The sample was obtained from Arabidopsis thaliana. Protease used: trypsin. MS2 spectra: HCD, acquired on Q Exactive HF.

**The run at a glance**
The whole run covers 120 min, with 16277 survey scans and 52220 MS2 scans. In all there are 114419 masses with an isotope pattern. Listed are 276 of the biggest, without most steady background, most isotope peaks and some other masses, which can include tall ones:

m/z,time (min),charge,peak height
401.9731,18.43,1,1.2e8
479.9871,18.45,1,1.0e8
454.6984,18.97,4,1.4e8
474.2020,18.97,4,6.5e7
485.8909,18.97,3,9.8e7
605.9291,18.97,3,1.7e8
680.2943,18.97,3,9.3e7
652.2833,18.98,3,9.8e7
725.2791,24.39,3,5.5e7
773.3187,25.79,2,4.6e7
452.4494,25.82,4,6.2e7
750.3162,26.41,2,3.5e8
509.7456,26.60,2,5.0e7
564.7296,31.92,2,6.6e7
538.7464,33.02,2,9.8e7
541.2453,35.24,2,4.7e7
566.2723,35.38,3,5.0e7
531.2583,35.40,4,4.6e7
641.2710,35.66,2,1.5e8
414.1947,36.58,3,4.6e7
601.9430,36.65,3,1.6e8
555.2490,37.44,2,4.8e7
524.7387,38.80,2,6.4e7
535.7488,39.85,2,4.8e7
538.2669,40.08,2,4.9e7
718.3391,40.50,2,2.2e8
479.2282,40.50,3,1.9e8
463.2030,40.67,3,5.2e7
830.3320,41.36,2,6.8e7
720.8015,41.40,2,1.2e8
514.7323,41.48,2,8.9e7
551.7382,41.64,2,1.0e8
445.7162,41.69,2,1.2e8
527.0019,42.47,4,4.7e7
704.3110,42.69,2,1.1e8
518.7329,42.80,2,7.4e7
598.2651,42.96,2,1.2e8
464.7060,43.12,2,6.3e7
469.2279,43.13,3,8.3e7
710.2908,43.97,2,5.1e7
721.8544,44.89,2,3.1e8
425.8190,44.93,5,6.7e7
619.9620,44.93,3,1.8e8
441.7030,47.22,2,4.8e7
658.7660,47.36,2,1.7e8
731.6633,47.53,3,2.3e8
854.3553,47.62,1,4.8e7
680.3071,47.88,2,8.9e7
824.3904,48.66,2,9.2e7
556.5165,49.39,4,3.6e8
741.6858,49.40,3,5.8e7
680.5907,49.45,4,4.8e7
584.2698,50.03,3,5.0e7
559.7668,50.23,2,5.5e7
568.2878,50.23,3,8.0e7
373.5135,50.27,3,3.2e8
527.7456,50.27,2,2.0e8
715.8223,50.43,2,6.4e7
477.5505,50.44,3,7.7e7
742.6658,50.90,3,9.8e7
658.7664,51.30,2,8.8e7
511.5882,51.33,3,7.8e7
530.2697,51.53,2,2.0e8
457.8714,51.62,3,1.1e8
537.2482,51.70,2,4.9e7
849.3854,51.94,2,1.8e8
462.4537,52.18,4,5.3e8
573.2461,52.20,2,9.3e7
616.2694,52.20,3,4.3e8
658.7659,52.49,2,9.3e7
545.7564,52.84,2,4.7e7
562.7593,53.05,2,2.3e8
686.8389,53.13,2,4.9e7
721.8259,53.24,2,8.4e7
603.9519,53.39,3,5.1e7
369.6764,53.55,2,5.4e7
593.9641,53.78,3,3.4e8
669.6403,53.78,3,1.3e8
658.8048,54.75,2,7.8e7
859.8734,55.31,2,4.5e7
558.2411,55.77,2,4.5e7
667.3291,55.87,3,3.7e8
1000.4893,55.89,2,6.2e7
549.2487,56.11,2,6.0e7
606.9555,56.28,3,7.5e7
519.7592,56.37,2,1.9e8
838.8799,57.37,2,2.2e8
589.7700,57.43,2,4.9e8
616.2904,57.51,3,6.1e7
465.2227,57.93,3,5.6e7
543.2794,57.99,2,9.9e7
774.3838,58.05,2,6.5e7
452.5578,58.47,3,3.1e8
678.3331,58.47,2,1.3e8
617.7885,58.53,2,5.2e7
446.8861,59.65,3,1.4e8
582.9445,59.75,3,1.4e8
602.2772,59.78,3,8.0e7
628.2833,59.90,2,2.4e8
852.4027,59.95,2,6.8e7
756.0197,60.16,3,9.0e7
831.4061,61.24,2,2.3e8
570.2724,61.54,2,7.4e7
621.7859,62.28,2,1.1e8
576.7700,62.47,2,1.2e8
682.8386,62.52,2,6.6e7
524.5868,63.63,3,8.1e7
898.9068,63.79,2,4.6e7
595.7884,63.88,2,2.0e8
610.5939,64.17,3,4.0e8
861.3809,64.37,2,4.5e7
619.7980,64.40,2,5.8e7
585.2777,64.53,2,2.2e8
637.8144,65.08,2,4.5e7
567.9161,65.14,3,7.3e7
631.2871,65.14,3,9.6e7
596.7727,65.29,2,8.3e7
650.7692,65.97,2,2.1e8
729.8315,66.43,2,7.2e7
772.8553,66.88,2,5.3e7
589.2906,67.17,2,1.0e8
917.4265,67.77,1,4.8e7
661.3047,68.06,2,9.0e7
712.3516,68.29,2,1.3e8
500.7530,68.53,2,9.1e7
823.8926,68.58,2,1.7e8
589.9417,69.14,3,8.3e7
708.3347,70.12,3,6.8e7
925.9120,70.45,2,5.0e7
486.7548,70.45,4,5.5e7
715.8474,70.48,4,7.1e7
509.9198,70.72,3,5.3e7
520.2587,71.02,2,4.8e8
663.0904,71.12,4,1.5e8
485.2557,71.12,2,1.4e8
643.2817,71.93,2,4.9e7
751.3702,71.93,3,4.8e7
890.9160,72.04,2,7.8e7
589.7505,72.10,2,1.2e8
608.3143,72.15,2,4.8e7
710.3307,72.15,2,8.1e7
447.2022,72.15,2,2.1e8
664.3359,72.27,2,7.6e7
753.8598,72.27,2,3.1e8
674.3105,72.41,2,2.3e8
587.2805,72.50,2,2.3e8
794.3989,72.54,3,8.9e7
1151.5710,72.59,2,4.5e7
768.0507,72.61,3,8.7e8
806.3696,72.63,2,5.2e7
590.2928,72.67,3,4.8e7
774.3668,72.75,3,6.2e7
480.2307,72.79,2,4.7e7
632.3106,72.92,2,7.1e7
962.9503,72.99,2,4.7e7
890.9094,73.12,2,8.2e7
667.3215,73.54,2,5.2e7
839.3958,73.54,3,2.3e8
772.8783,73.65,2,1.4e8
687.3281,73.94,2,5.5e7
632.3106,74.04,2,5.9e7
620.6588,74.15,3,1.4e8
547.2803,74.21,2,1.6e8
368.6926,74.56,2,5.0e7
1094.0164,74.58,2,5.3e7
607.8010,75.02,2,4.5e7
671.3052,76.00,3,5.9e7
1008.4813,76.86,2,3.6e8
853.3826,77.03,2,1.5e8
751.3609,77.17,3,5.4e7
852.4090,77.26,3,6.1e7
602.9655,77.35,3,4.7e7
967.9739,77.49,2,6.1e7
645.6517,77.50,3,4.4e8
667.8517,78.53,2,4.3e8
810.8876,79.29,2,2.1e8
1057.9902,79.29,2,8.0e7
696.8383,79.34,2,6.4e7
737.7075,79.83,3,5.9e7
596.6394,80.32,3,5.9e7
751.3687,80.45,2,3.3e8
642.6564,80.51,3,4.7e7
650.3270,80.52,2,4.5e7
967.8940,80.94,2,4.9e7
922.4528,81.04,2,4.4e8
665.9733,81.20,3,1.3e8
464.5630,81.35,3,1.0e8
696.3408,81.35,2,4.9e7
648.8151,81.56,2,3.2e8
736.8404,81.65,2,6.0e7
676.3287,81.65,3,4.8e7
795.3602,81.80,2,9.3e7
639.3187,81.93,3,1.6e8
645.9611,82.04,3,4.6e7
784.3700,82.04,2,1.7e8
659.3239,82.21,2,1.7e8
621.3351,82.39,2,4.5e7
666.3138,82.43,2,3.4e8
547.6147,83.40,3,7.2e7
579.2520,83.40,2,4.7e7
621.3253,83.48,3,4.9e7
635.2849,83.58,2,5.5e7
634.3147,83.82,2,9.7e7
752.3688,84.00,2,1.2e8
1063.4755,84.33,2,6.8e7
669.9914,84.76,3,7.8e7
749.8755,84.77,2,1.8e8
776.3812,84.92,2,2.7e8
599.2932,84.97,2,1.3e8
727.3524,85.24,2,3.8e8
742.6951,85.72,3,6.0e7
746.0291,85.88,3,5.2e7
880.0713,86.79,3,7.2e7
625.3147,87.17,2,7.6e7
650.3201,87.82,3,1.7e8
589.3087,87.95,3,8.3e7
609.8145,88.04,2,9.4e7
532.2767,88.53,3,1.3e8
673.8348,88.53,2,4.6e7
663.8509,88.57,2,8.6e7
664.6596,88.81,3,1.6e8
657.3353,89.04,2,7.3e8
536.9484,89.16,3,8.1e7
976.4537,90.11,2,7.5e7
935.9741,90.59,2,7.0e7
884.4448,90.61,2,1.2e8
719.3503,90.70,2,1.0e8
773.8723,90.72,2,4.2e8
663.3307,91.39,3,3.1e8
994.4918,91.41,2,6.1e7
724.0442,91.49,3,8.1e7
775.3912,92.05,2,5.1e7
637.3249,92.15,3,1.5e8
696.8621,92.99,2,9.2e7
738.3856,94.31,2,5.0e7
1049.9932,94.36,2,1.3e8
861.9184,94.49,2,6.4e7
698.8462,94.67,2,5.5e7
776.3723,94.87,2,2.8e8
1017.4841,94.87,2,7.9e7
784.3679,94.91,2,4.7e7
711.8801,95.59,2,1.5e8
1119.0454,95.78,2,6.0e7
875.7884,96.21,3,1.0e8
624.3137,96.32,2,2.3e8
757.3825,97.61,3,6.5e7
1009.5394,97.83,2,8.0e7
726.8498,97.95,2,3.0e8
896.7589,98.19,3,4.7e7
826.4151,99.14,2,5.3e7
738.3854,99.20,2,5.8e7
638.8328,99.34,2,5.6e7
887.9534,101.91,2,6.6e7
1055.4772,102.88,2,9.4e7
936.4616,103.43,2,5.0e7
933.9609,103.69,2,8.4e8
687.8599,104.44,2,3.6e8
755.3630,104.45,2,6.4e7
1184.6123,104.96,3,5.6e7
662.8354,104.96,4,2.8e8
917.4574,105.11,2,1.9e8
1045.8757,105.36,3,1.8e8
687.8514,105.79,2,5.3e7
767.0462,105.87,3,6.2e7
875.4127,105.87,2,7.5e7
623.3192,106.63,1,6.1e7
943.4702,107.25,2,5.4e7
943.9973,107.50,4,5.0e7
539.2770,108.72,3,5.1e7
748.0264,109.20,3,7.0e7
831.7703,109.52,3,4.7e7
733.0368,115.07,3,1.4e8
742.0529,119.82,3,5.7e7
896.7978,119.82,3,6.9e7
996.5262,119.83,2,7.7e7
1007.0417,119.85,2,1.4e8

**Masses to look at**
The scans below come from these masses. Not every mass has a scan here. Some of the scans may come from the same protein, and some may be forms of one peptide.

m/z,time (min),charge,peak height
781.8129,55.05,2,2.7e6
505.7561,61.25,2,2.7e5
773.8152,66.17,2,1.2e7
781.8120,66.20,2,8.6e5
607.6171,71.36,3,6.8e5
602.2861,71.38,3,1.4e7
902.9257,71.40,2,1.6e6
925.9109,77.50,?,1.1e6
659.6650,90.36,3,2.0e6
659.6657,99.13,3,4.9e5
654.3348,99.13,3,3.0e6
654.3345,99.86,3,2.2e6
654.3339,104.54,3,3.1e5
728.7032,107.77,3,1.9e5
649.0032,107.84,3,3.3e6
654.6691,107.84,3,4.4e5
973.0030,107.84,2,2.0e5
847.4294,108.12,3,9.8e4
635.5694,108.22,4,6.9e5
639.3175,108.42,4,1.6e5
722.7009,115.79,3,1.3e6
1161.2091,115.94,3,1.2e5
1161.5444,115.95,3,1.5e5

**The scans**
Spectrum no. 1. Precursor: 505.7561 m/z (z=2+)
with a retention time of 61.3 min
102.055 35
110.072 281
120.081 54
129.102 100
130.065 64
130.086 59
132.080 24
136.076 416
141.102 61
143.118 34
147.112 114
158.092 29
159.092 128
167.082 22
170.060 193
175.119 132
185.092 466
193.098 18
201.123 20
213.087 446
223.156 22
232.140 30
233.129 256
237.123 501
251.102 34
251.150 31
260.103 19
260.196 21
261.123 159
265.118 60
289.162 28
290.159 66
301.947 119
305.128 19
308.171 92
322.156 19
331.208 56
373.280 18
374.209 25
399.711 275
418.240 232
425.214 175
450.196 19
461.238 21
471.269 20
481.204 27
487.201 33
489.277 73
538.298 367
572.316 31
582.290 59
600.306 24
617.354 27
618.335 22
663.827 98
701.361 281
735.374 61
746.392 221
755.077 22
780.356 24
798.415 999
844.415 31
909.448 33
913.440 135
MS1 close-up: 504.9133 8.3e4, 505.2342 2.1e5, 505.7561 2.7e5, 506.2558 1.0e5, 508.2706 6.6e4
Ion assignments: {"Imm-E": 102.06, "y1-18": 129.10, "y1-17": 130.09, "Imm-Y": 136.08, "y1": 147.11, "a2": 237.12, "y2": 260.20, "b2": 265.12, "y3": 373.28, "y5": 617.35, "y6": 746.39, "y7": 909.45}
Match: TYEEDLLK, probability 80%
Source protein: Auxin-responsive GH3 family protein (AN1_LOCUS22101, A0A654G0U6), if the peptide is right

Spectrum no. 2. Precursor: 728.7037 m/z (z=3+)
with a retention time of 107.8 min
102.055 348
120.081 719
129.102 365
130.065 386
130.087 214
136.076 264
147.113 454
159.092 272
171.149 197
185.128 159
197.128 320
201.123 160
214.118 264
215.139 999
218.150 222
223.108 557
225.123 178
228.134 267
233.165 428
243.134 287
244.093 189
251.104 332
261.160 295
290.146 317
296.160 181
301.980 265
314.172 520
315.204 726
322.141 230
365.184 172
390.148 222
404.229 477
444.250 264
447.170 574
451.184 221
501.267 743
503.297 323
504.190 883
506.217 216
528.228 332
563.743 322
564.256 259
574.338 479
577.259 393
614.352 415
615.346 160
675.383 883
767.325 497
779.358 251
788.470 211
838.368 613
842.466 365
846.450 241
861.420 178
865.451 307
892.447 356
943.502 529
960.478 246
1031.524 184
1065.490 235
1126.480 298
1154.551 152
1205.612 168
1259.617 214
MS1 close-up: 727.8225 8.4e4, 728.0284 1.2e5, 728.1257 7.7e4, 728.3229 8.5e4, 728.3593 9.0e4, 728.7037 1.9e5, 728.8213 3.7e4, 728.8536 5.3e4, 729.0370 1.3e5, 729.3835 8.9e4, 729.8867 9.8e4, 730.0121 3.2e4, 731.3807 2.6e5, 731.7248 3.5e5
Ion assignments: {"a1": 102.06, "y1-18": 129.10, "y1-17": 130.09, "y1": 147.11, "y2-17": 201.12, "y2": 218.15, "int. IEA-18": 296.16, "int. IEA": 314.17, "y3": 315.20, "y4": 444.25, "y5": 501.27, "b9^2": 528.23, "b10^2": 563.74, "y6": 614.35, "y8": 842.47, "y9": 943.50, "b10": 1126.48}
Match: EDVHM[Oxidation]NIEAALTDLIGEPAK picked at isotope +2, probability 90%
Source protein: Argininosuccinate lyase, chloroplastic (At5g10920, Q9LEU8)

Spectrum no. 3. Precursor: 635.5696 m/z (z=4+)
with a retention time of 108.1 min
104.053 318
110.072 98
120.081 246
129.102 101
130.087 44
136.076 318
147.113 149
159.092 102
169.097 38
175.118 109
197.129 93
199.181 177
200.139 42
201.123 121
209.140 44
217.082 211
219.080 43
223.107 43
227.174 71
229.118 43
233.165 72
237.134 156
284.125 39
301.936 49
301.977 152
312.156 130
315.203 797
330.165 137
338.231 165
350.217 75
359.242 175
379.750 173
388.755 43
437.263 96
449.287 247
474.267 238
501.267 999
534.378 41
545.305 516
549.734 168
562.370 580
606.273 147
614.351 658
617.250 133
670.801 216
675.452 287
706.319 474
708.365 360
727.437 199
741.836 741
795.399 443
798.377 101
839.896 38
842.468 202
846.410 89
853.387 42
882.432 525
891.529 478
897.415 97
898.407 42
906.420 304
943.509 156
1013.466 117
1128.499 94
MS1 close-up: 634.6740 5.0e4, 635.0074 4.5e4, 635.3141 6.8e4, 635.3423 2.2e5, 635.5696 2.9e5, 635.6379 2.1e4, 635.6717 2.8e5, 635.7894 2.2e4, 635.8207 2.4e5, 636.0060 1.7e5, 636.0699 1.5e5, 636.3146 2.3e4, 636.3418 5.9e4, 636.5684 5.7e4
Ion assignments: {"Imm-M": 104.05, "Imm-H": 110.07, "y1-18": 129.10, "y1-17": 130.09, "y1": 147.11, "int. PA": 169.10, "int. LI-28": 199.18, "y2-18": 200.14, "y2-17": 201.12, "int. VH-28": 209.14, "b2": 217.08, "int. LI": 227.17, "int. DL": 229.12, "int. VH": 237.13, "int. GEP": 284.13, "int. LTD-18": 312.16, "y3": 315.20, "int. LTD": 330.17, "y5": 501.27, "b9^2": 549.73, "b10^2": 606.27, "y6": 614.35, "b5": 617.25, "b11^2": 670.80, "b12^2": 706.32, "y7": 727.44, "b13^2": 741.84, "b14^2": 798.38, "b15-18^2": 839.90, "y8": 842.47, "b7": 853.39, "b16-18^2": 897.42, "b16^2": 906.42, "y9": 943.51}
Match: TDREDVHMNIEAALTDLIGEPAK picked at isotope +1, probability 99%
Source protein: Argininosuccinate lyase, chloroplastic (At5g10920, Q9LEU8)

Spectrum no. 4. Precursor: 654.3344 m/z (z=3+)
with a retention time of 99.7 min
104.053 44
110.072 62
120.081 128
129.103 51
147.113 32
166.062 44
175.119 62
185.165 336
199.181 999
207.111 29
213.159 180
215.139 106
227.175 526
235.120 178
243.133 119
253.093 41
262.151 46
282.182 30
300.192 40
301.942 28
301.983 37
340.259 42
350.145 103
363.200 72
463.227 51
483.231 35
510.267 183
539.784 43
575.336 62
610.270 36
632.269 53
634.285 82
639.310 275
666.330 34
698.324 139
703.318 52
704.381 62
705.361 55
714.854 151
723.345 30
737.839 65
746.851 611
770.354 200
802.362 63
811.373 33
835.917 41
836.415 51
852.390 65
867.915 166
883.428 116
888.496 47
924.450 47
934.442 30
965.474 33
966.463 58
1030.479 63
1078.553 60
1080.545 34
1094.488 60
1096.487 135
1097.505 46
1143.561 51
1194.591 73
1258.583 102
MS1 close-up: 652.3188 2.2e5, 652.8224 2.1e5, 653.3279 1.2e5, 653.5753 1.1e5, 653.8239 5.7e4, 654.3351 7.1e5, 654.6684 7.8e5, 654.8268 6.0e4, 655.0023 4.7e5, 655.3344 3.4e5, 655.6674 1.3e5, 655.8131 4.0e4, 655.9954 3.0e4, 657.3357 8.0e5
Ion assignments: {"Imm-M": 104.05, "Imm-H": 110.07, "Imm-F": 120.08, "y1": 175.12, "a2": 199.18, "int. LE-28": 215.14, "b2": 227.18, "int. PH": 235.12, "int. LE": 243.13, "int. HD": 253.09, "y2": 262.15, "b3": 340.26, "int. PHD": 350.15, "y3": 363.20, "int. PHDL": 463.23, "y4": 510.27, "b9^2": 539.78, "int. PHDLM[Oxidation]": 610.27, "y5": 639.31, "y11^2": 698.32, "y12-64^2": 714.85, "int. PHDLM[Oxidation]L": 723.35, "y12-18^2": 737.84, "y12^2": 746.85, "y6": 770.35, "y13-18^2": 802.36, "y13^2": 811.37, "y14-64^2": 835.92, "y14-64^2+i": 836.42, "y14^2": 867.92, "y7": 883.43, "y15^2": 924.45, "y8": 1030.48, "b9": 1078.55, "y9": 1143.56, "y10-64": 1194.59, "y10": 1258.58}
Match: LLLEPHDLM[Oxidation]LMEFTSR, probability 99%
Source protein: Auxin-responsive GH3 family protein (AN1_LOCUS22101, A0A654G0U6)

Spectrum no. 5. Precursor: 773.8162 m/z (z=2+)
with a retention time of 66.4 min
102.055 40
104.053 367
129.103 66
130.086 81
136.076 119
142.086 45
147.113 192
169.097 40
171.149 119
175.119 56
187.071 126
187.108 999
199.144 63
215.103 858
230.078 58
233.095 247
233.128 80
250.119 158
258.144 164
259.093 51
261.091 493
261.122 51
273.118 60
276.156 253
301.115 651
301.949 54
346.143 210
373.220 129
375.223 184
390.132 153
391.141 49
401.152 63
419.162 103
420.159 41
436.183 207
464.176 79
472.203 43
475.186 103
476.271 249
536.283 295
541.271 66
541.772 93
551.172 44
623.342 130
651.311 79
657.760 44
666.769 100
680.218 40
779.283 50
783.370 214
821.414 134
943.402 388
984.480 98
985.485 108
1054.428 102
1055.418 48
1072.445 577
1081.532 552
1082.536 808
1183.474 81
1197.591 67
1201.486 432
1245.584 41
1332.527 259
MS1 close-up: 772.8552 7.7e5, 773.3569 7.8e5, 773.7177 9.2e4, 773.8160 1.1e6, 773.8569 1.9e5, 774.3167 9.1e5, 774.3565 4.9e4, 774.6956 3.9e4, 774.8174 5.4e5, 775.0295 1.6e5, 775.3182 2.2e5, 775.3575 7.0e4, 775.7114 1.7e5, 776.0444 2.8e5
Ion assignments: {"Imm-E": 102.06, "Imm-M": 104.05, "y1-18": 129.10, "y1-17": 130.09, "y1": 147.11, "a2": 187.11, "b2": 215.10, "int. ME-28": 233.10, "y2-18": 258.14, "int. EE": 259.09, "int. ME": 261.09, "y2": 276.16, "b3": 346.14, "y3": 375.22, "int. MEE": 390.13, "y7^2": 472.20, "b4": 475.19, "y4": 476.27, "y5": 623.34, "y10-18^2": 657.76, "y10^2": 666.77, "y6": 783.37, "y7": 943.40, "y8-18": 1054.43, "y8-17": 1055.42, "y8": 1072.45, "y9-18": 1183.47, "y9": 1201.49, "y10": 1332.53}
Match: DVMEEC[Carbamidomethyl]C[Carbamidomethyl]FTVEK, probability 99%
Source protein: Auxin-responsive GH3 family protein (AN1_LOCUS22101, A0A654G0U6)
Further peaks fit a co-eluting peptide: ADNYPYGIDYPTR/2 at m/z 772.85, with y1 175.12, b2 187.07, b3 301.12, y3 373.22, b4 464.18, y4 536.28, y5 651.31, y7 821.41, y8 984.48, y9 1081.53

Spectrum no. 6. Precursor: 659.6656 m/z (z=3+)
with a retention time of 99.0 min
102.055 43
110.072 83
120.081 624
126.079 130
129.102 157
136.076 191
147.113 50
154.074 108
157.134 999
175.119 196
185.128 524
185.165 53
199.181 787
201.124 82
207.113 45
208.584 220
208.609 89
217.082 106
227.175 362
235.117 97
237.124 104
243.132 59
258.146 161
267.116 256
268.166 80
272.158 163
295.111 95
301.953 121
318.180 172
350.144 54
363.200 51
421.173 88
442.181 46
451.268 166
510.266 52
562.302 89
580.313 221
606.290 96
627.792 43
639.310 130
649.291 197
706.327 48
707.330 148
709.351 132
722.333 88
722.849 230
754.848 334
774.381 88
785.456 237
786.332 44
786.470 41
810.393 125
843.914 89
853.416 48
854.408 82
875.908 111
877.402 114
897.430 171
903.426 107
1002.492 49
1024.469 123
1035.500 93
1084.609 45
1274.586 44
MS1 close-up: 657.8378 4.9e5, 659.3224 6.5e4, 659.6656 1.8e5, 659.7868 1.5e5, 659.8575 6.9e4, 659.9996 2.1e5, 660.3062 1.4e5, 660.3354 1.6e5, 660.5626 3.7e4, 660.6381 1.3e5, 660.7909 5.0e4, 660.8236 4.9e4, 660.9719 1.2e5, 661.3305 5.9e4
Relative to scan 4, this peptide measures about 15.99 Da heavier. Recurring here: scan 4's b2, y1, y3, y4 and y5. Shifted by that mass, divided by the ion's charge: scan 4's y6 to 786.33, y10 to 1274.59, y11^2 to 706.33, y12^2 to 754.85, y14^2 to 875.91.
Ion assignments: {"Imm-E": 102.06, "Imm-H": 110.07, "Imm-F": 120.08, "y1": 175.12, "a2": 199.18, "b2": 227.18, "int. PHD": 350.14, "y3": 363.20, "y4": 510.27, "y5": 639.31, "y11^2": 706.33, "y12-64^2": 722.85, "y12^2": 754.85, "y6": 786.33, "y14-64^2": 843.91, "y14^2": 875.91, "y10": 1274.59}
Match: LLLEPHDLM[Oxidation]LM[Oxidation]EFTSR, probability 99%
Source protein: Auxin-responsive GH3 family protein (AN1_LOCUS22101, A0A654G0U6)

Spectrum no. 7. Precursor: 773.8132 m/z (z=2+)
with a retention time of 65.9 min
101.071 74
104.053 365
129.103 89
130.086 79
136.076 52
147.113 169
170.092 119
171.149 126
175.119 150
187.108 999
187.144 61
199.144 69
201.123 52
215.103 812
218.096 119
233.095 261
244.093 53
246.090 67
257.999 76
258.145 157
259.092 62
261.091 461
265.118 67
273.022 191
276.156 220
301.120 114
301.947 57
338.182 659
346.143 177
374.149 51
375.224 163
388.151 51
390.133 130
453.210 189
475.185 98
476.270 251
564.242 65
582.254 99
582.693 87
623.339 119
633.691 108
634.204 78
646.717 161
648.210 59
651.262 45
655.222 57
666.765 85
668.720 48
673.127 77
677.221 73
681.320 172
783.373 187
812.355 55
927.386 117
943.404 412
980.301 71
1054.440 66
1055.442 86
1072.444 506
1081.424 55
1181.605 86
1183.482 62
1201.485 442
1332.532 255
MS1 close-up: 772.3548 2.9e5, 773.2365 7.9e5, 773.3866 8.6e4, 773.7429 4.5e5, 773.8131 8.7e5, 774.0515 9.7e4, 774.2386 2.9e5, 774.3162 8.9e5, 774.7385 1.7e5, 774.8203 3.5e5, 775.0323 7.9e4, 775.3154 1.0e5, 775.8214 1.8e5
Same precursor as scan 5. Shared peaks include scan 5's y4, y5, y6, y7, y8, y9, y10 and y10^2.
Ion assignments: {"Imm-M": 104.05, "y1-18": 129.10, "y1-17": 130.09, "y1": 147.11, "a2": 187.11, "int. TV": 201.12, "b2": 215.10, "int. ME-28": 233.10, "y2-18": 258.15, "int. EE": 259.09, "int. ME": 261.09, "y2": 276.16, "b3": 346.14, "y3": 375.22, "int. MEE": 390.13, "b4": 475.19, "y4": 476.27, "y5": 623.34, "y10^2": 666.77, "y6": 783.37, "y7": 943.40, "y8-18": 1054.44, "y8-18+i": 1055.44, "y8": 1072.44, "y9-18": 1183.48, "y9": 1201.49, "y10": 1332.53}
Match: DVMEEC[Carbamidomethyl]C[Carbamidomethyl]FTVEK, probability 99%
Source protein: Auxin-responsive GH3 family protein (AN1_LOCUS22101, A0A654G0U6)

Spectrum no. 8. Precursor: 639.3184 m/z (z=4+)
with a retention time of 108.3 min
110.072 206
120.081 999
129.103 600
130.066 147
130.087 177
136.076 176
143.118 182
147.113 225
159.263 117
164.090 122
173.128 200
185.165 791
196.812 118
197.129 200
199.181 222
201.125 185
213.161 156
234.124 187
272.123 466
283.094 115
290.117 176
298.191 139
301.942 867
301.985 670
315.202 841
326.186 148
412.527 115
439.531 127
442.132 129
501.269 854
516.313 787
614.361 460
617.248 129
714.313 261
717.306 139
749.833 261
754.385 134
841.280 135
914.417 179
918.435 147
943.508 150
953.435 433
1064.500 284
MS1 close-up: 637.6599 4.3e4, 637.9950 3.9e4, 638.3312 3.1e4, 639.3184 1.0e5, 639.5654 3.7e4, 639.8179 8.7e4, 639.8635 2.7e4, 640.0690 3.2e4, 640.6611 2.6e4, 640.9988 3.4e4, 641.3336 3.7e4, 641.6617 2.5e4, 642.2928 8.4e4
Ion assignments: {"Imm-H": 110.07, "y1-18": 129.10, "y1-17": 130.09, "y1": 147.11, "y2-17": 201.13, "int. EAA": 272.12, "y3": 315.20, "y5": 501.27, "b5": 617.25, "b12^2": 714.31, "b13^2": 749.83, "b16^2": 914.42, "y9": 943.51}
Match: TDREDVHM[Oxidation]NIEAALTDLIGEPAK, probability 90%
Source protein: Argininosuccinate lyase, chloroplastic (At5g10920, Q9LEU8)

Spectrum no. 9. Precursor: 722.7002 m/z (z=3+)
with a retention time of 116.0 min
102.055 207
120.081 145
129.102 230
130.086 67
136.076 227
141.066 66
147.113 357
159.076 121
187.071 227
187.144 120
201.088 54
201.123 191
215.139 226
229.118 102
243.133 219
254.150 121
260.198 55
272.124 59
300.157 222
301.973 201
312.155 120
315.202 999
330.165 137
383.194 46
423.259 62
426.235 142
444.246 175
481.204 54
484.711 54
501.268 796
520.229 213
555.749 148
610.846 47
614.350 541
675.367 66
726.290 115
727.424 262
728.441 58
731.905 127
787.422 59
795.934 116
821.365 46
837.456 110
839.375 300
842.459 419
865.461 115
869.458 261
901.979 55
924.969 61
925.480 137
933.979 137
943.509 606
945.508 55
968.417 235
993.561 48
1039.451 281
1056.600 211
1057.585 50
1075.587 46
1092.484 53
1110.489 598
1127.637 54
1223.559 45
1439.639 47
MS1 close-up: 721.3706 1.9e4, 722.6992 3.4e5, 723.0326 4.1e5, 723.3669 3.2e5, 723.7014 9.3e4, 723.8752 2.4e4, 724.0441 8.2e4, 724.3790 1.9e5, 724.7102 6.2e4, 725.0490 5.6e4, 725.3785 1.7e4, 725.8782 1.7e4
Against scan 8, this peptide measures about 388.17 Da lighter. The peaks in common include that scan's y1, y3, y5 and y9. Moved by the same mass, divided by the ion's charge: scan 8's b12^2 to 520.23 (b9^2 here), b13^2 to 555.75 (b10^2 here).
Ion assignments: {"a1": 102.06, "y1-18": 129.10, "y1-17": 130.09, "y1": 147.11, "int. GE-28": 159.08, "int. GE": 187.07, "int. LT-28": 187.14, "int. EA": 201.09, "y2-17": 201.12, "int. LT": 215.14, "int. DL": 229.12, "int. IE": 243.13, "int. EAA": 272.12, "int. IGE": 300.16, "int. LTD-18": 312.16, "y3": 315.20, "int. LTD": 330.17, "y4-18": 426.24, "y4": 444.25, "b4": 481.20, "b8^2": 484.71, "y5": 501.27, "b9^2": 520.23, "b10^2": 555.75, "y6": 614.35, "b6": 726.29, "b7-18": 821.37, "b7": 839.38, "y8": 842.46, "y9": 943.51, "b8": 968.42, "b9": 1039.45, "y10": 1056.60, "b10-18": 1092.48, "b10": 1110.49, "y11": 1127.64, "b11": 1223.56, "b13": 1439.64}
Match: EDVHMNIEAALTDLIGEPAK, probability 99%
Source protein: Argininosuccinate lyase, chloroplastic (At5g10920, Q9LEU8)

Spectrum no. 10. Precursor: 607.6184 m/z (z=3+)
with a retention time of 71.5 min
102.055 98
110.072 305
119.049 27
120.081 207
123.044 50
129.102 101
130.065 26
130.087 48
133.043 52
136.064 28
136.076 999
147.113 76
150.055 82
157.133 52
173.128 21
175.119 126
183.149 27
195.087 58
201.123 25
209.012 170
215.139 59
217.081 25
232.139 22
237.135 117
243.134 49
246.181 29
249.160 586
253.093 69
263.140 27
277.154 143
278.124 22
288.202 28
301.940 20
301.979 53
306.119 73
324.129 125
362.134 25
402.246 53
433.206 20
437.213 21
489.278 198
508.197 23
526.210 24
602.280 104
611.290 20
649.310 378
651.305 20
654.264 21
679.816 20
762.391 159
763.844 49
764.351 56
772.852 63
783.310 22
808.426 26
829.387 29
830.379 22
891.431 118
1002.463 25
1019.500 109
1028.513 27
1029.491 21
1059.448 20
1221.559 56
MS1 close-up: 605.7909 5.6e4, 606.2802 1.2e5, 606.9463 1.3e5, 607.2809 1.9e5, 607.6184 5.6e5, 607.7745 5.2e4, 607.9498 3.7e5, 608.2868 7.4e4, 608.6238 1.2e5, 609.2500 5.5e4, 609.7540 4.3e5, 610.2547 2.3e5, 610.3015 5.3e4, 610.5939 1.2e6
Ion assignments: {"Imm-E": 102.06, "Imm-H": 110.07, "Imm-C(cam)": 133.04, "Imm-Y": 136.08, "y1": 175.12, "int. GH": 195.09, "int. LE-28": 215.14, "int. LE": 243.13, "a2": 249.16, "b2": 277.15, "y2": 288.20, "int. EGH-18": 306.12, "int. EGH": 324.13, "y3": 402.25, "y7-18^2": 437.21, "y4": 489.28, "y9-18^2": 602.28, "y9^2": 611.29, "y5": 649.31, "y10^2": 679.82, "y6": 762.39, "y12-18^2": 763.84, "y12-18^2+i": 764.35, "y12^2": 772.85, "y13^2": 829.39, "y7": 891.43, "y8-17": 1002.46, "y8": 1019.50, "b8": 1059.45, "y9": 1221.56}
Match: YLEGHW[Oxidation]QELC[Carbamidomethyl]SNIR, probability 90%
Source protein: Auxin-responsive GH3 family protein (AN1_LOCUS22101, A0A654G0U6)

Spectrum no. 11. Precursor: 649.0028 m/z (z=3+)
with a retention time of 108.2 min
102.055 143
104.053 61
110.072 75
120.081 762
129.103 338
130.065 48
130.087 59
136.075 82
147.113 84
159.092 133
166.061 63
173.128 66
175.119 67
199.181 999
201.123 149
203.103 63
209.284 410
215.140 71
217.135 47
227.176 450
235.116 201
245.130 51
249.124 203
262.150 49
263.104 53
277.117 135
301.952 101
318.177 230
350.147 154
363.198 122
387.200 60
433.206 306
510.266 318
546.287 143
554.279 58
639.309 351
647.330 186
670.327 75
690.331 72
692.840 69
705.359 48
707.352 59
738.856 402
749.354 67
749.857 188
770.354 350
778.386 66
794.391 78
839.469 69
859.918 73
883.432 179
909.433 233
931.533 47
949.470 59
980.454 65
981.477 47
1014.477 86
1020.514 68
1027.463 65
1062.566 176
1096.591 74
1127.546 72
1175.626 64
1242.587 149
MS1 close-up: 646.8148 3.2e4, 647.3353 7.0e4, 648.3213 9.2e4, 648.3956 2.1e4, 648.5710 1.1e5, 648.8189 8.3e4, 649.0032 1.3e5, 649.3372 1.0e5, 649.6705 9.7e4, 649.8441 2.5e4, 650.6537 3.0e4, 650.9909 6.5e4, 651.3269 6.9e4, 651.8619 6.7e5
Against scan 4, this peptide measures about 15.99 Da lighter. Recurring here: that scan's b2, y1, y2, y3, y4, y5, y6 and y7. Shifted by that mass, divided by the ion's charge: scan 4's b9 to 1062.57, y8 to 1014.48, y9 to 1127.55, y10 to 1242.59, y11^2 to 690.33.
Ion assignments: {"Imm-E": 102.06, "Imm-M": 104.05, "Imm-H": 110.07, "Imm-F": 120.08, "y1": 175.12, "a2": 199.18, "int. LM-28": 217.14, "b2": 227.18, "int. LM": 245.13, "int. FT": 249.12, "y2": 262.15, "int. EF": 277.12, "int. PHD": 350.15, "y3": 363.20, "y4": 510.27, "y5": 639.31, "y11^2": 690.33, "int. PHDLML": 707.35, "y12^2": 738.86, "y6": 770.35, "y14^2": 859.92, "y7": 883.43, "b8": 931.53, "y8": 1014.48, "b9": 1062.57, "y9": 1127.55, "b10": 1175.63, "y10": 1242.59}
Match: LLLEPHDLMLMEFTSR, probability 99%
Source protein: Auxin-responsive GH3 family protein (AN1_LOCUS22101, A0A654G0U6)

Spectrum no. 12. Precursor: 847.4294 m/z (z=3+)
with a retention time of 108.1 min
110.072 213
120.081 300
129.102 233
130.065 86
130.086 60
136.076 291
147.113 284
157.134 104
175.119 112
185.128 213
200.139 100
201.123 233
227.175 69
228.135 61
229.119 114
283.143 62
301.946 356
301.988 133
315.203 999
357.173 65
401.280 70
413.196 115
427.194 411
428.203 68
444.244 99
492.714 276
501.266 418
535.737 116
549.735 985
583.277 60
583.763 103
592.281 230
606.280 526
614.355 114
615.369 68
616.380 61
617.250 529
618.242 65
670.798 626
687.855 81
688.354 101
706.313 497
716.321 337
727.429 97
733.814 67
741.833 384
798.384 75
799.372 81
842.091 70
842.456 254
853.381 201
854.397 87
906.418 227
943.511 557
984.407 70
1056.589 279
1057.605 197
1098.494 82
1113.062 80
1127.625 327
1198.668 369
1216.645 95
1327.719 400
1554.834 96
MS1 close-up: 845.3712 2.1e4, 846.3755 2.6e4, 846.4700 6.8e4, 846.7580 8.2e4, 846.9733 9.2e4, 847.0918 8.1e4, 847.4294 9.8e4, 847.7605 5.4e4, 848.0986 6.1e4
Ion assignments: {"Imm-H": 110.07, "y1-18": 129.10, "y1-17": 130.09, "y1": 147.11, "int. AL-28": 157.13, "int. AL": 185.13, "y2-18": 200.14, "y2-17": 201.12, "int. LI": 227.18, "int. NI": 228.14, "int. DL": 229.12, "y3": 315.20, "b7^2": 427.19, "y4": 444.24, "b8^2": 492.71, "y5": 501.27, "b9^2": 549.74, "b10^2": 606.28, "y6": 614.36, "b5": 617.25, "b11^2": 670.80, "b12^2": 706.31, "b6": 716.32, "y7": 727.43, "b13^2": 741.83, "b14^2": 798.38, "y8": 842.46, "b7": 853.38, "b16^2": 906.42, "y9": 943.51, "b8": 984.41, "y10": 1056.59, "y11": 1127.63, "y12": 1198.67, "y13": 1327.72, "y15": 1554.83}
Match: TDREDVHMNIEAALTDLIGEPAK picked at isotope +2, probability 99%
Source protein: Argininosuccinate lyase, chloroplastic (At5g10920, Q9LEU8)

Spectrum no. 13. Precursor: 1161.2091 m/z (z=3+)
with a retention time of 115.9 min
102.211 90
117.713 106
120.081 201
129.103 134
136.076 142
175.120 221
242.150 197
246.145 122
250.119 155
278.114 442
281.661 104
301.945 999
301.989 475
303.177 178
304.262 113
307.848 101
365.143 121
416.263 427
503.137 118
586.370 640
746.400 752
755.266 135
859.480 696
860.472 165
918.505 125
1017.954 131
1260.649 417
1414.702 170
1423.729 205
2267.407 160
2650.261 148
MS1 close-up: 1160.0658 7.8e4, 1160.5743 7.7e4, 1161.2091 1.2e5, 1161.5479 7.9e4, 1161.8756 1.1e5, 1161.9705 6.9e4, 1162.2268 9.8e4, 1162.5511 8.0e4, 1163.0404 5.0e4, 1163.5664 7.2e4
Ion assignments: {"Imm-Y": 136.08, "y1": 175.12, "b2": 242.15, "y2": 303.18, "y3": 416.26, "y5": 586.37, "y6": 746.40, "y7": 859.48, "b8": 918.51, "y10": 1260.65, "y11": 1423.73}
Match: LQISPHEISTC[Carbamidomethyl]EDTTQSMYC[Carbamidomethyl]QLLC[Carbamidomethyl]GLLQR, probability 90%
Source protein: Auxin-responsive GH3 family protein (AN1_LOCUS22101, A0A654G0U6)

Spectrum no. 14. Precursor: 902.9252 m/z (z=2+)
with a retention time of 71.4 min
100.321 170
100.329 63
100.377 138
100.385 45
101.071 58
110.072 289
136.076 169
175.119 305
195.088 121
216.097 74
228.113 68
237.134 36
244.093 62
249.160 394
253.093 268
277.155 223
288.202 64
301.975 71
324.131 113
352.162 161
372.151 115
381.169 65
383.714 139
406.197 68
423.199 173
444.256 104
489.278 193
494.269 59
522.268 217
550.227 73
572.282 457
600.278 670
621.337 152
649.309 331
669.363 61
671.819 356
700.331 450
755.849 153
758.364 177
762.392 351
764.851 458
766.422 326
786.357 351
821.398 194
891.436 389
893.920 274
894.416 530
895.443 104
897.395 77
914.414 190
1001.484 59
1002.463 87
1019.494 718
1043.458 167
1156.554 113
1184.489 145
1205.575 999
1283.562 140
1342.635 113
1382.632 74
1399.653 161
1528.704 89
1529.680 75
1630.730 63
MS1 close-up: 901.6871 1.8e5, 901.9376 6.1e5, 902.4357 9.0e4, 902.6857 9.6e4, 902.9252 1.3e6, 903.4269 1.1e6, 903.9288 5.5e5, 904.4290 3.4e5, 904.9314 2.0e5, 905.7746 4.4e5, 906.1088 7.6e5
Relative to scan 10, this peptide measures about 16.00 Da lighter. The peaks in common include scan 10's b2, y1, y2, y4, y5, y6, y7 and y8. Shifted by that mass, divided by the ion's charge: that scan's b8 to 1043.46, y9 to 1205.58, y10^2 to 671.82, y12^2 to 764.85, y13^2 to 821.40.
Ion assignments: {"Imm-Q": 101.07, "Imm-H": 110.07, "Imm-Y": 136.08, "y1": 175.12, "int. GH": 195.09, "a2": 249.16, "b2": 277.16, "y2": 288.20, "int. EGH": 324.13, "int. GHW": 381.17, "b3": 406.20, "y4": 489.28, "a5": 572.28, "b5": 600.28, "y5": 649.31, "y10^2": 671.82, "y11^2": 700.33, "y12-18^2": 755.85, "a6": 758.36, "y6": 762.39, "y12^2": 764.85, "b6": 786.36, "y13^2": 821.40, "y7": 891.44, "p-18^2": 893.92, "p-17^2": 894.42, "b7-17": 897.40, "b7": 914.41, "y8-18": 1001.48, "y8-17": 1002.46, "y8": 1019.49, "b8": 1043.46, "y9": 1205.58, "y10": 1342.64, "y11-17": 1382.63, "y11": 1399.65, "y12": 1528.70, "b13": 1630.73}
Match: YLEGHWQELC[Carbamidomethyl]SNIR, probability 99%
Source protein: Auxin-responsive GH3 family protein (AN1_LOCUS22101, A0A654G0U6)

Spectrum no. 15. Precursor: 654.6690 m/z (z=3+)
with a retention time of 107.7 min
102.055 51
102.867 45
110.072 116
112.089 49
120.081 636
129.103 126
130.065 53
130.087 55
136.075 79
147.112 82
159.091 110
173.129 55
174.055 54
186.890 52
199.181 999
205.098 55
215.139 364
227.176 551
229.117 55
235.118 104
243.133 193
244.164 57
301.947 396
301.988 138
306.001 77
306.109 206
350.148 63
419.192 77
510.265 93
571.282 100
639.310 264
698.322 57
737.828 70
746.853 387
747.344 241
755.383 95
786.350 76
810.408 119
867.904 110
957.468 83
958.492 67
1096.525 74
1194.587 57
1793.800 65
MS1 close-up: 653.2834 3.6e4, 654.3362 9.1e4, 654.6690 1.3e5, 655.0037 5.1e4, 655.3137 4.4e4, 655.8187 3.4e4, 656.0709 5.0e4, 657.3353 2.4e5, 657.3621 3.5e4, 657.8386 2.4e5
Ion assignments: {"Imm-E": 102.06, "Imm-H": 110.07, "Imm-F": 120.08, "a2": 199.18, "int. LE-28": 215.14, "b2": 227.18, "int. DL": 229.12, "int. PH": 235.12, "int. LE": 243.13, "int. PHD": 350.15, "y4": 510.27, "y5": 639.31, "y11^2": 698.32, "y12^2": 746.85, "y6": 786.35, "y14^2": 867.90, "y10-64": 1194.59}
Match: LLLEPHDLMLM[Oxidation]EFTSR picked at isotope +1, probability 80%; else LLLEPHDLM[Oxidation]LMEFTSR picked at isotope +1, probability 10%
Source protein: Auxin-responsive GH3 family protein (AN1_LOCUS22101, A0A654G0U6)

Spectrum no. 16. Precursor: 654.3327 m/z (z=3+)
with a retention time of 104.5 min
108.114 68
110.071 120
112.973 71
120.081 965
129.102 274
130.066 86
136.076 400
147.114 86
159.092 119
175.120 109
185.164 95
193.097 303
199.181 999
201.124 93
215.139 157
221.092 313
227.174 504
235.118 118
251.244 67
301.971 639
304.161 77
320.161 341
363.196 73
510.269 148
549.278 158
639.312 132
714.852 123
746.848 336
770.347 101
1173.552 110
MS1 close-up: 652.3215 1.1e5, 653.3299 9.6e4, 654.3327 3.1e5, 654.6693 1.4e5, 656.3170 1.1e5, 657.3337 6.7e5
The same precursor as scan 4, but 5 min later. Shared peaks include scan 4's b2, y1, y3, y4, y5, y6 and y12^2.
Ion assignments: {"Imm-H": 110.07, "Imm-F": 120.08, "y1": 175.12, "a2": 199.18, "b2": 227.17, "int. PH": 235.12, "y5^2": 320.16, "y3": 363.20, "y4": 510.27, "y5": 639.31, "y12-64^2": 714.85, "y12^2": 746.85, "y6": 770.35}
Match: LLLEPHDLM[Oxidation]LMEFTSR, probability 80%; else LLLEPHDLMLM[Oxidation]EFTSR, probability 5%
Source protein: Auxin-responsive GH3 family protein (AN1_LOCUS22101, A0A654G0U6)

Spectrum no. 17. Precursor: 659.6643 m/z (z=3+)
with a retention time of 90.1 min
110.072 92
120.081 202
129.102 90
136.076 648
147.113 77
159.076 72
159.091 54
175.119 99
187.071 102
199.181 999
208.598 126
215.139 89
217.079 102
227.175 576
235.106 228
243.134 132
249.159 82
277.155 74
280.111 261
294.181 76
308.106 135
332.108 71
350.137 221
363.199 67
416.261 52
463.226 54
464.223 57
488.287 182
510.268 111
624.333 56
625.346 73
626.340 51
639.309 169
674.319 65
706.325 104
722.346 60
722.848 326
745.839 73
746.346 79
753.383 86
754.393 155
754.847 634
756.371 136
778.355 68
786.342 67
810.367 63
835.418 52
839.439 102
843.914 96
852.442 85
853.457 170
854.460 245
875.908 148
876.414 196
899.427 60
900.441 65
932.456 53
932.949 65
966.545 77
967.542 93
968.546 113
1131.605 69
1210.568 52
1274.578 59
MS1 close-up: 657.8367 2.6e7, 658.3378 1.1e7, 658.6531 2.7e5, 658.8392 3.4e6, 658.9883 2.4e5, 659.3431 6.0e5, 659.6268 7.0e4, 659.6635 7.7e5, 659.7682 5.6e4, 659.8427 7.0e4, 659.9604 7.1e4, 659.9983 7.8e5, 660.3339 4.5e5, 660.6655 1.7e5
Same precursor as scan 6, but 9 min earlier. Shared peaks include that scan's y3, y4, y5, y6, y10, y11^2, y12^2 and y14^2.
Ion assignments: {"Imm-H": 110.07, "Imm-F": 120.08, "y1": 175.12, "a2": 199.18, "b2": 227.18, "y3": 363.20, "y4": 510.27, "y5": 639.31, "y11-64^2": 674.32, "y11^2": 706.33, "y6-64": 722.35, "y12-64^2": 722.85, "y12-18^2": 745.84, "y12-18^2+i": 746.35, "y12^2": 754.85, "y6": 786.34, "y13-18^2": 810.37, "y14-64^2": 843.91, "y14^2": 875.91, "y14^2+i": 876.41, "y7": 899.43, "y15^2": 932.46, "y10": 1274.58}
Match: LLLEPHDLM[Oxidation]LM[Oxidation]EFTSR, probability 99%
Source protein: Auxin-responsive GH3 family protein (AN1_LOCUS22101, A0A654G0U6)

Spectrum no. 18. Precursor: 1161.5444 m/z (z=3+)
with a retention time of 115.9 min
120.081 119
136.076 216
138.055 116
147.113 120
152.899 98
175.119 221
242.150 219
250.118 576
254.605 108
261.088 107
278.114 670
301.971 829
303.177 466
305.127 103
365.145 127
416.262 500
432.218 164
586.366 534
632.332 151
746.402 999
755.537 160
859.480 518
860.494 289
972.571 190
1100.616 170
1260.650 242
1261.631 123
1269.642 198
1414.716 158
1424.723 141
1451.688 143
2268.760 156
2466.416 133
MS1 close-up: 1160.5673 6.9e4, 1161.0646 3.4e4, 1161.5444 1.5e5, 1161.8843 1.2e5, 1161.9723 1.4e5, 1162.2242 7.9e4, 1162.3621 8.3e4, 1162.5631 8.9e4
Ion assignments: {"Imm-Y": 136.08, "y1": 175.12, "b2": 242.15, "y2": 303.18, "y3": 416.26, "y5": 586.37, "y6": 746.40, "y7": 859.48, "y8": 972.57, "y9": 1100.62, "y10": 1260.65}
Match: LQISPHEISTC[Carbamidomethyl]EDTTQSMYC[Carbamidomethyl]QLLC[Carbamidomethyl]GLLQR picked at isotope +1, probability 80%; else LQISPHEISTC[Carbamidomethyl]EDTTQ[Deamidated]SMYC[Carbamidomethyl]QLLC[Carbamidomethyl]GLLQR, probability 5%
Source protein: Auxin-responsive GH3 family protein (AN1_LOCUS22101, A0A654G0U6)

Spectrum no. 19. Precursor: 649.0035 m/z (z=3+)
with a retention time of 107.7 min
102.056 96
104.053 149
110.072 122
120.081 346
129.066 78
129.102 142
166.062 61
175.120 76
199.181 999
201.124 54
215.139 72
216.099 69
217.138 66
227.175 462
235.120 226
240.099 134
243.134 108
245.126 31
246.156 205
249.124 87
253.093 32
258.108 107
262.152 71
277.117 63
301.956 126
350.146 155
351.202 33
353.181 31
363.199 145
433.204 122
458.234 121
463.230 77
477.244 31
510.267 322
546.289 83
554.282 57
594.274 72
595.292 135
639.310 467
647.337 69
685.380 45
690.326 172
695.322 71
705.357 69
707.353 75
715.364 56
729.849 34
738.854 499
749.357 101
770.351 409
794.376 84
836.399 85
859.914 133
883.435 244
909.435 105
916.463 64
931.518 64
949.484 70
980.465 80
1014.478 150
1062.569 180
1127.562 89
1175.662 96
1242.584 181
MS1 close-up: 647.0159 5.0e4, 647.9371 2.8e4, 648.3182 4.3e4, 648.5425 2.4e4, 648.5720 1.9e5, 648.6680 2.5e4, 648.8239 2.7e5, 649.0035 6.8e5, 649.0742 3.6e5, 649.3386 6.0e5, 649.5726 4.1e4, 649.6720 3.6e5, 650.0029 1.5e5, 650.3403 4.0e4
The same precursor as scan 11. The peaks in common include that scan's y6, y7, y8, y9, y10, y11^2, y12^2 and y14^2.
Ion assignments: {"Imm-E": 102.06, "Imm-M": 104.05, "Imm-H": 110.07, "Imm-F": 120.08, "y1": 175.12, "a2": 199.18, "int. LE-28": 215.14, "b2": 227.18, "int. PH": 235.12, "int. LE": 243.13, "y2-17": 245.13, "int. FT": 249.12, "int. HD": 253.09, "y2": 262.15, "int. EF": 277.12, "int. PHD": 350.15, "y3": 363.20, "int. PHDL": 463.23, "int. LEPH": 477.24, "y4": 510.27, "int. PHDLM": 594.27, "y5": 639.31, "y11^2": 690.33, "int. PHDLML": 707.35, "y12-18^2": 729.85, "y12^2": 738.85, "y6": 770.35, "y13-18^2": 794.38, "y14^2": 859.91, "y7": 883.44, "y15^2": 916.46, "b8": 931.52, "y8": 1014.48, "b9": 1062.57, "y9": 1127.56, "b10": 1175.66, "y10": 1242.58}
Match: LLLEPHDLMLMEFTSR, probability 99%
Source protein: Auxin-responsive GH3 family protein (AN1_LOCUS22101, A0A654G0U6)

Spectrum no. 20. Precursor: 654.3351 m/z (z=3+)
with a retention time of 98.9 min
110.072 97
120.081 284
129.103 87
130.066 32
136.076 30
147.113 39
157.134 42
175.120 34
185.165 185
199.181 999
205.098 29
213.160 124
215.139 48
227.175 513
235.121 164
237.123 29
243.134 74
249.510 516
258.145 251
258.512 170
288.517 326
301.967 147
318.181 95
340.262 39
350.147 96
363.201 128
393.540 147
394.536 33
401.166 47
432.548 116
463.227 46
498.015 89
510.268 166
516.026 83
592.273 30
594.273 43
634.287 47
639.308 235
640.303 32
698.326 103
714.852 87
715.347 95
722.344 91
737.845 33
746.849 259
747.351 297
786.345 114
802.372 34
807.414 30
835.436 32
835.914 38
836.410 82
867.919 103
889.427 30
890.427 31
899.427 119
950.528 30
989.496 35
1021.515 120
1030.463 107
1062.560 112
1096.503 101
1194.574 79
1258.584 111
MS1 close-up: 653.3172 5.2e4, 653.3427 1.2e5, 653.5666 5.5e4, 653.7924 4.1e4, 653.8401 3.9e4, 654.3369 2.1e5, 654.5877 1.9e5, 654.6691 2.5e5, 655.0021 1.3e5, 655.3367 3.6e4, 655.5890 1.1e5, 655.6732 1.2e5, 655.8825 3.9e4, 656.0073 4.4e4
The same precursor as scan 4. A modification may sit on another residue here, which would move the fragments between the two sites. Recurring here: scan 4's y3, y4, y5, y8, y10, y11^2, y12^2 and y14^2.
Ion assignments: {"Imm-H": 110.07, "Imm-F": 120.08, "y1": 175.12, "a2": 199.18, "int. LE-28": 215.14, "b2": 227.18, "int. PH": 235.12, "int. LE": 243.13, "b3": 340.26, "int. PHD": 350.15, "y3": 363.20, "int. PHDL": 463.23, "y4": 510.27, "int. PHDLM": 594.27, "y5": 639.31, "y11^2": 698.33, "y12-64^2": 714.85, "y6-64": 722.34, "y12-18^2": 737.85, "y12^2": 746.85, "y12^2+i": 747.35, "y6": 786.35, "y13-18^2": 802.37, "y7-64": 835.44, "y14-64^2": 835.91, "y14^2": 867.92, "y7": 899.43, "y8": 1030.46, "b9": 1062.56, "y10": 1258.58}
Match: LLLEPHDLMLM[Oxidation]EFTSR, probability 99%
Source protein: Auxin-responsive GH3 family protein (AN1_LOCUS22101, A0A654G0U6)

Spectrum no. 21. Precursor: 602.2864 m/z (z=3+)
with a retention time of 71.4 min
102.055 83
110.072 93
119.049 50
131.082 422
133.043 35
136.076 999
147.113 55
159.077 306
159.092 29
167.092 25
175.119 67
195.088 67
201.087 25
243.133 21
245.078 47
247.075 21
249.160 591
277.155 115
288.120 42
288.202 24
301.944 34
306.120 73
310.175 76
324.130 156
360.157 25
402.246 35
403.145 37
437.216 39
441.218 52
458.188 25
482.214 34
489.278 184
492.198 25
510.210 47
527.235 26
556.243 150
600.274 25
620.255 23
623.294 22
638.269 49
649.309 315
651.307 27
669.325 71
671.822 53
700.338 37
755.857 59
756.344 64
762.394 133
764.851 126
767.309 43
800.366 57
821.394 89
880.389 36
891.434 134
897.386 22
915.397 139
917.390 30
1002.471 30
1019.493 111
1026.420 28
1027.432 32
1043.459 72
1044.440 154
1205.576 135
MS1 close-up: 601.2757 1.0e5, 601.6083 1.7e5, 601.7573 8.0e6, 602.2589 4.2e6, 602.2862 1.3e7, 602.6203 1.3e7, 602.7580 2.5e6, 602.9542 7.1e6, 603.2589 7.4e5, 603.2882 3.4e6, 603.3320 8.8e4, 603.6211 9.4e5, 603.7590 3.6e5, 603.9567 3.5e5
The same neutral mass as scan 14, at another charge and at about the same time. The peaks in common include scan 14's y5, y6, y7, y8, y9, y10^2, y12^2 and y13^2.
Ion assignments: {"Imm-E": 102.06, "Imm-H": 110.07, "Imm-C(cam)": 133.04, "Imm-Y": 136.08, "Imm-W": 159.09, "int. GH-28": 167.09, "y1": 175.12, "int. GH": 195.09, "int. LE": 243.13, "a2": 249.16, "b2": 277.16, "y2": 288.20, "int. EGH-18": 306.12, "int. EGH": 324.13, "y3": 402.25, "y7-18^2": 437.22, "y4": 489.28, "int. EGHW": 510.21, "b5": 600.27, "y5": 649.31, "y10^2": 671.82, "y12-17^2": 756.34, "y6": 762.39, "y12^2": 764.85, "y13^2": 821.39, "y7": 891.43, "b7-17": 897.39, "y8-17": 1002.47, "y8": 1019.49, "b8": 1043.46, "y9": 1205.58}
Match: YLEGHWQELC[Carbamidomethyl]SNIR, probability 99%
Source protein: Auxin-responsive GH3 family protein (AN1_LOCUS22101, A0A654G0U6)

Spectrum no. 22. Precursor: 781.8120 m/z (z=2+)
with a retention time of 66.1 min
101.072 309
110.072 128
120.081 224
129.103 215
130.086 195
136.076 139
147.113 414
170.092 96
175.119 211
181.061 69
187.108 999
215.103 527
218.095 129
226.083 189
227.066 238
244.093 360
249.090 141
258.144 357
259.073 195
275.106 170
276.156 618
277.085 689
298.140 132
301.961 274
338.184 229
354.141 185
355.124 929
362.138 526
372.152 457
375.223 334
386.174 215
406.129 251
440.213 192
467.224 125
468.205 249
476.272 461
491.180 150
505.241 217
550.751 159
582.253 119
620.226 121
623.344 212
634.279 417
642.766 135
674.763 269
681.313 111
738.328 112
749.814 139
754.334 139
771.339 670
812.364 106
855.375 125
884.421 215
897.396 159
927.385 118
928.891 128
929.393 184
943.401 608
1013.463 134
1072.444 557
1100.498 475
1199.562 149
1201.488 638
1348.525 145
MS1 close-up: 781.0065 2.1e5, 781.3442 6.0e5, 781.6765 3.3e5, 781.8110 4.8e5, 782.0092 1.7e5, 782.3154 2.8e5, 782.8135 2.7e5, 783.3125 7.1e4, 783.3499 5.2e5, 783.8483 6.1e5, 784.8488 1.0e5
Against scan 5, this peptide measures about 15.99 Da heavier. The peaks in common include scan 5's y1, y2, y3, y4, y5, y7, y8 and y9. Shifted by that mass, divided by the ion's charge: that scan's b3 to 362.14, b4 to 491.18, y10 to 1348.53, y10^2 to 674.76.
Ion assignments: {"Imm-F": 120.08, "y1-18": 129.10, "y1-17": 130.09, "y1": 147.11, "a2": 187.11, "b2": 215.10, "int. M[Oxidation]E-28": 249.09, "y2-18": 258.14, "int. M[Oxidation]E-18": 259.07, "y2": 276.16, "int. M[Oxidation]E": 277.09, "b3-64": 298.14, "b3": 362.14, "y3": 375.22, "int. M[Oxidation]EE": 406.13, "y4": 476.27, "b4": 491.18, "b5": 620.23, "y5": 623.34, "y10-64^2": 642.77, "y10^2": 674.76, "p-64^2": 749.81, "y7": 943.40, "y8": 1072.44, "y9": 1201.49, "y10": 1348.53}
Match: DVM[Oxidation]EEC[Carbamidomethyl]C[Carbamidomethyl]FTVEK, probability 99%
Source protein: Auxin-responsive GH3 family protein (AN1_LOCUS22101, A0A654G0U6)
Further peaks fit a co-eluting peptide: QDQIM[Oxidation]SFM[Oxidation]EVSEIHENSER/3 at m/z 781.01, with y1 175.12, b2 244.09, b3 372.15, y5 634.28, y6 771.34, y7 884.42, y8 1013.46, y9 1100.50, y10 1199.56

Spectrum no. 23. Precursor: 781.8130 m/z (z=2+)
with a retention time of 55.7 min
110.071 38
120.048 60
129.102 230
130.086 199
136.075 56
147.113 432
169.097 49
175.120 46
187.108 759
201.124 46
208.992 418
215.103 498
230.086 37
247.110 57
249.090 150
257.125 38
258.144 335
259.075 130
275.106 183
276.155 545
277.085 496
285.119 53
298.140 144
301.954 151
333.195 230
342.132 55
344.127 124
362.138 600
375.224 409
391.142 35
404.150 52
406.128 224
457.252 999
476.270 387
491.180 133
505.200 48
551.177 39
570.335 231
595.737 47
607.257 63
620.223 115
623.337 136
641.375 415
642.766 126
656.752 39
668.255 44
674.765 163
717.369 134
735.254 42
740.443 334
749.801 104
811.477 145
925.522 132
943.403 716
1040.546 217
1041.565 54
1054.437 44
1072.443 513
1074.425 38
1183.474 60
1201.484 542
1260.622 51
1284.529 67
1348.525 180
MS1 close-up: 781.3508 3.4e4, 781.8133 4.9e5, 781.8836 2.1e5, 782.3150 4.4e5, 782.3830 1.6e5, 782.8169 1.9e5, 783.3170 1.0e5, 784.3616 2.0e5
Same precursor as scan 22, but 10 min earlier. Recurring here: that scan's y3, y4, y5, y7, y8, y9, y10 and y10^2.
Ion assignments: {"y1-18": 129.10, "y1-17": 130.09, "y1": 147.11, "a2": 187.11, "int. TV": 201.12, "b2": 215.10, "int. VM[Oxidation]": 247.11, "int. M[Oxidation]E-28": 249.09, "y2-18": 258.14, "int. M[Oxidation]E-18": 259.08, "y2": 276.16, "int. M[Oxidation]E": 277.09, "b3-64": 298.14, "b3-18": 344.13, "b3": 362.14, "y3": 375.22, "int. M[Oxidation]EE": 406.13, "y4": 476.27, "b4": 491.18, "b5": 620.22, "y5": 623.34, "y10-64^2": 642.77, "y10^2": 674.77, "y7": 943.40, "y8-18": 1054.44, "y8": 1072.44, "y9-18": 1183.47, "y9": 1201.48, "y10-64": 1284.53, "y10": 1348.53}
Match: DVM[Oxidation]EEC[Carbamidomethyl]C[Carbamidomethyl]FTVEK, probability 99%
Source protein: Auxin-responsive GH3 family protein (AN1_LOCUS22101, A0A654G0U6)

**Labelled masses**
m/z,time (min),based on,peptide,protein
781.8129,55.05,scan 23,DVM[Oxidation]EEC[Carbamidomethyl]C[Carbamidomethyl]FTVEK,Auxin-responsive GH3 family protein (A0A654G0U6)
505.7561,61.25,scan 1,TYEEDLLK (uncertain),"Auxin-responsive GH3 family protein (A0A654G0U6), if the peptide is right"
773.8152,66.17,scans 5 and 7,DVMEEC[Carbamidomethyl]C[Carbamidomethyl]FTVEK,Auxin-responsive GH3 family protein (A0A654G0U6)
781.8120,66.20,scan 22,DVM[Oxidation]EEC[Carbamidomethyl]C[Carbamidomethyl]FTVEK,Auxin-responsive GH3 family protein (A0A654G0U6)
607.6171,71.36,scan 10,YLEGHW[Oxidation]QELC[Carbamidomethyl]SNIR,Auxin-responsive GH3 family protein (A0A654G0U6)
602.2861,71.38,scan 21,YLEGHWQELC[Carbamidomethyl]SNIR,Auxin-responsive GH3 family protein (A0A654G0U6)
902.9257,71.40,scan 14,YLEGHWQELC[Carbamidomethyl]SNIR,Auxin-responsive GH3 family protein (A0A654G0U6)
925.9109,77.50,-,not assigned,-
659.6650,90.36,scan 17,LLLEPHDLM[Oxidation]LM[Oxidation]EFTSR,Auxin-responsive GH3 family protein (A0A654G0U6)
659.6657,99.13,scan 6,LLLEPHDLM[Oxidation]LM[Oxidation]EFTSR,Auxin-responsive GH3 family protein (A0A654G0U6)
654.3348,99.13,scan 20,LLLEPHDLMLM[Oxidation]EFTSR,Auxin-responsive GH3 family protein (A0A654G0U6)
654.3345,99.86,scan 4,LLLEPHDLM[Oxidation]LMEFTSR,Auxin-responsive GH3 family protein (A0A654G0U6)
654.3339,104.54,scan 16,LLLEPHDLM[Oxidation]LMEFTSR (site uncertain),Auxin-responsive GH3 family protein (A0A654G0U6)
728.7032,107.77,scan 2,EDVHM[Oxidation]NIEAALTDLIGEPAK picked at isotope +2,At5g10920
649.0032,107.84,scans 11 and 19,LLLEPHDLMLMEFTSR,Auxin-responsive GH3 family protein (A0A654G0U6)
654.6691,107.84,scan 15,LLLEPHDLMLM[Oxidation]EFTSR picked at isotope +1 (site uncertain),Auxin-responsive GH3 family protein (A0A654G0U6)
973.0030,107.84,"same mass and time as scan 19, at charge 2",LLLEPHDLMLMEFTSR,Auxin-responsive GH3 family protein (A0A654G0U6)
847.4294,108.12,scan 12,TDREDVHMNIEAALTDLIGEPAK picked at isotope +2,At5g10920
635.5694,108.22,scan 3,TDREDVHMNIEAALTDLIGEPAK picked at isotope +1,At5g10920
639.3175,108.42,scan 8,TDREDVHM[Oxidation]NIEAALTDLIGEPAK,At5g10920
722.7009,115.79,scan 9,EDVHMNIEAALTDLIGEPAK,At5g10920
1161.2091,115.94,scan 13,LQISPHEISTC[Carbamidomethyl]EDTTQSMYC[Carbamidomethyl]QLLC[Carbamidomethyl]GLLQR,Auxin-responsive GH3 family protein (A0A654G0U6)
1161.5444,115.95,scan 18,LQISPHEISTC[Carbamidomethyl]EDTTQSMYC[Carbamidomethyl]QLLC[Carbamidomethyl]GLLQR picked at isotope +1 (uncertain),Auxin-responsive GH3 family protein (A0A654G0U6)

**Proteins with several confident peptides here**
- Scans 2, 3, 8, 9 and 12: 2 peptides of Argininosuccinate lyase, chloroplastic (At5g10920, Q9LEU8). These scans cover residues 135-157 of its 517 residues.
- Scans 4, 5, 6, 7, 10, 11, 13, 14, 15, 16, 17, 18, 19, 20, 21, 22 and 23: 4 peptides of Auxin-responsive GH3 family protein (AN1_LOCUS22101, A0A654G0U6). These scans cover residues 181-209, 229-242, 453-468 and 498-509 of its 587 residues. Scan 1 may belong here too.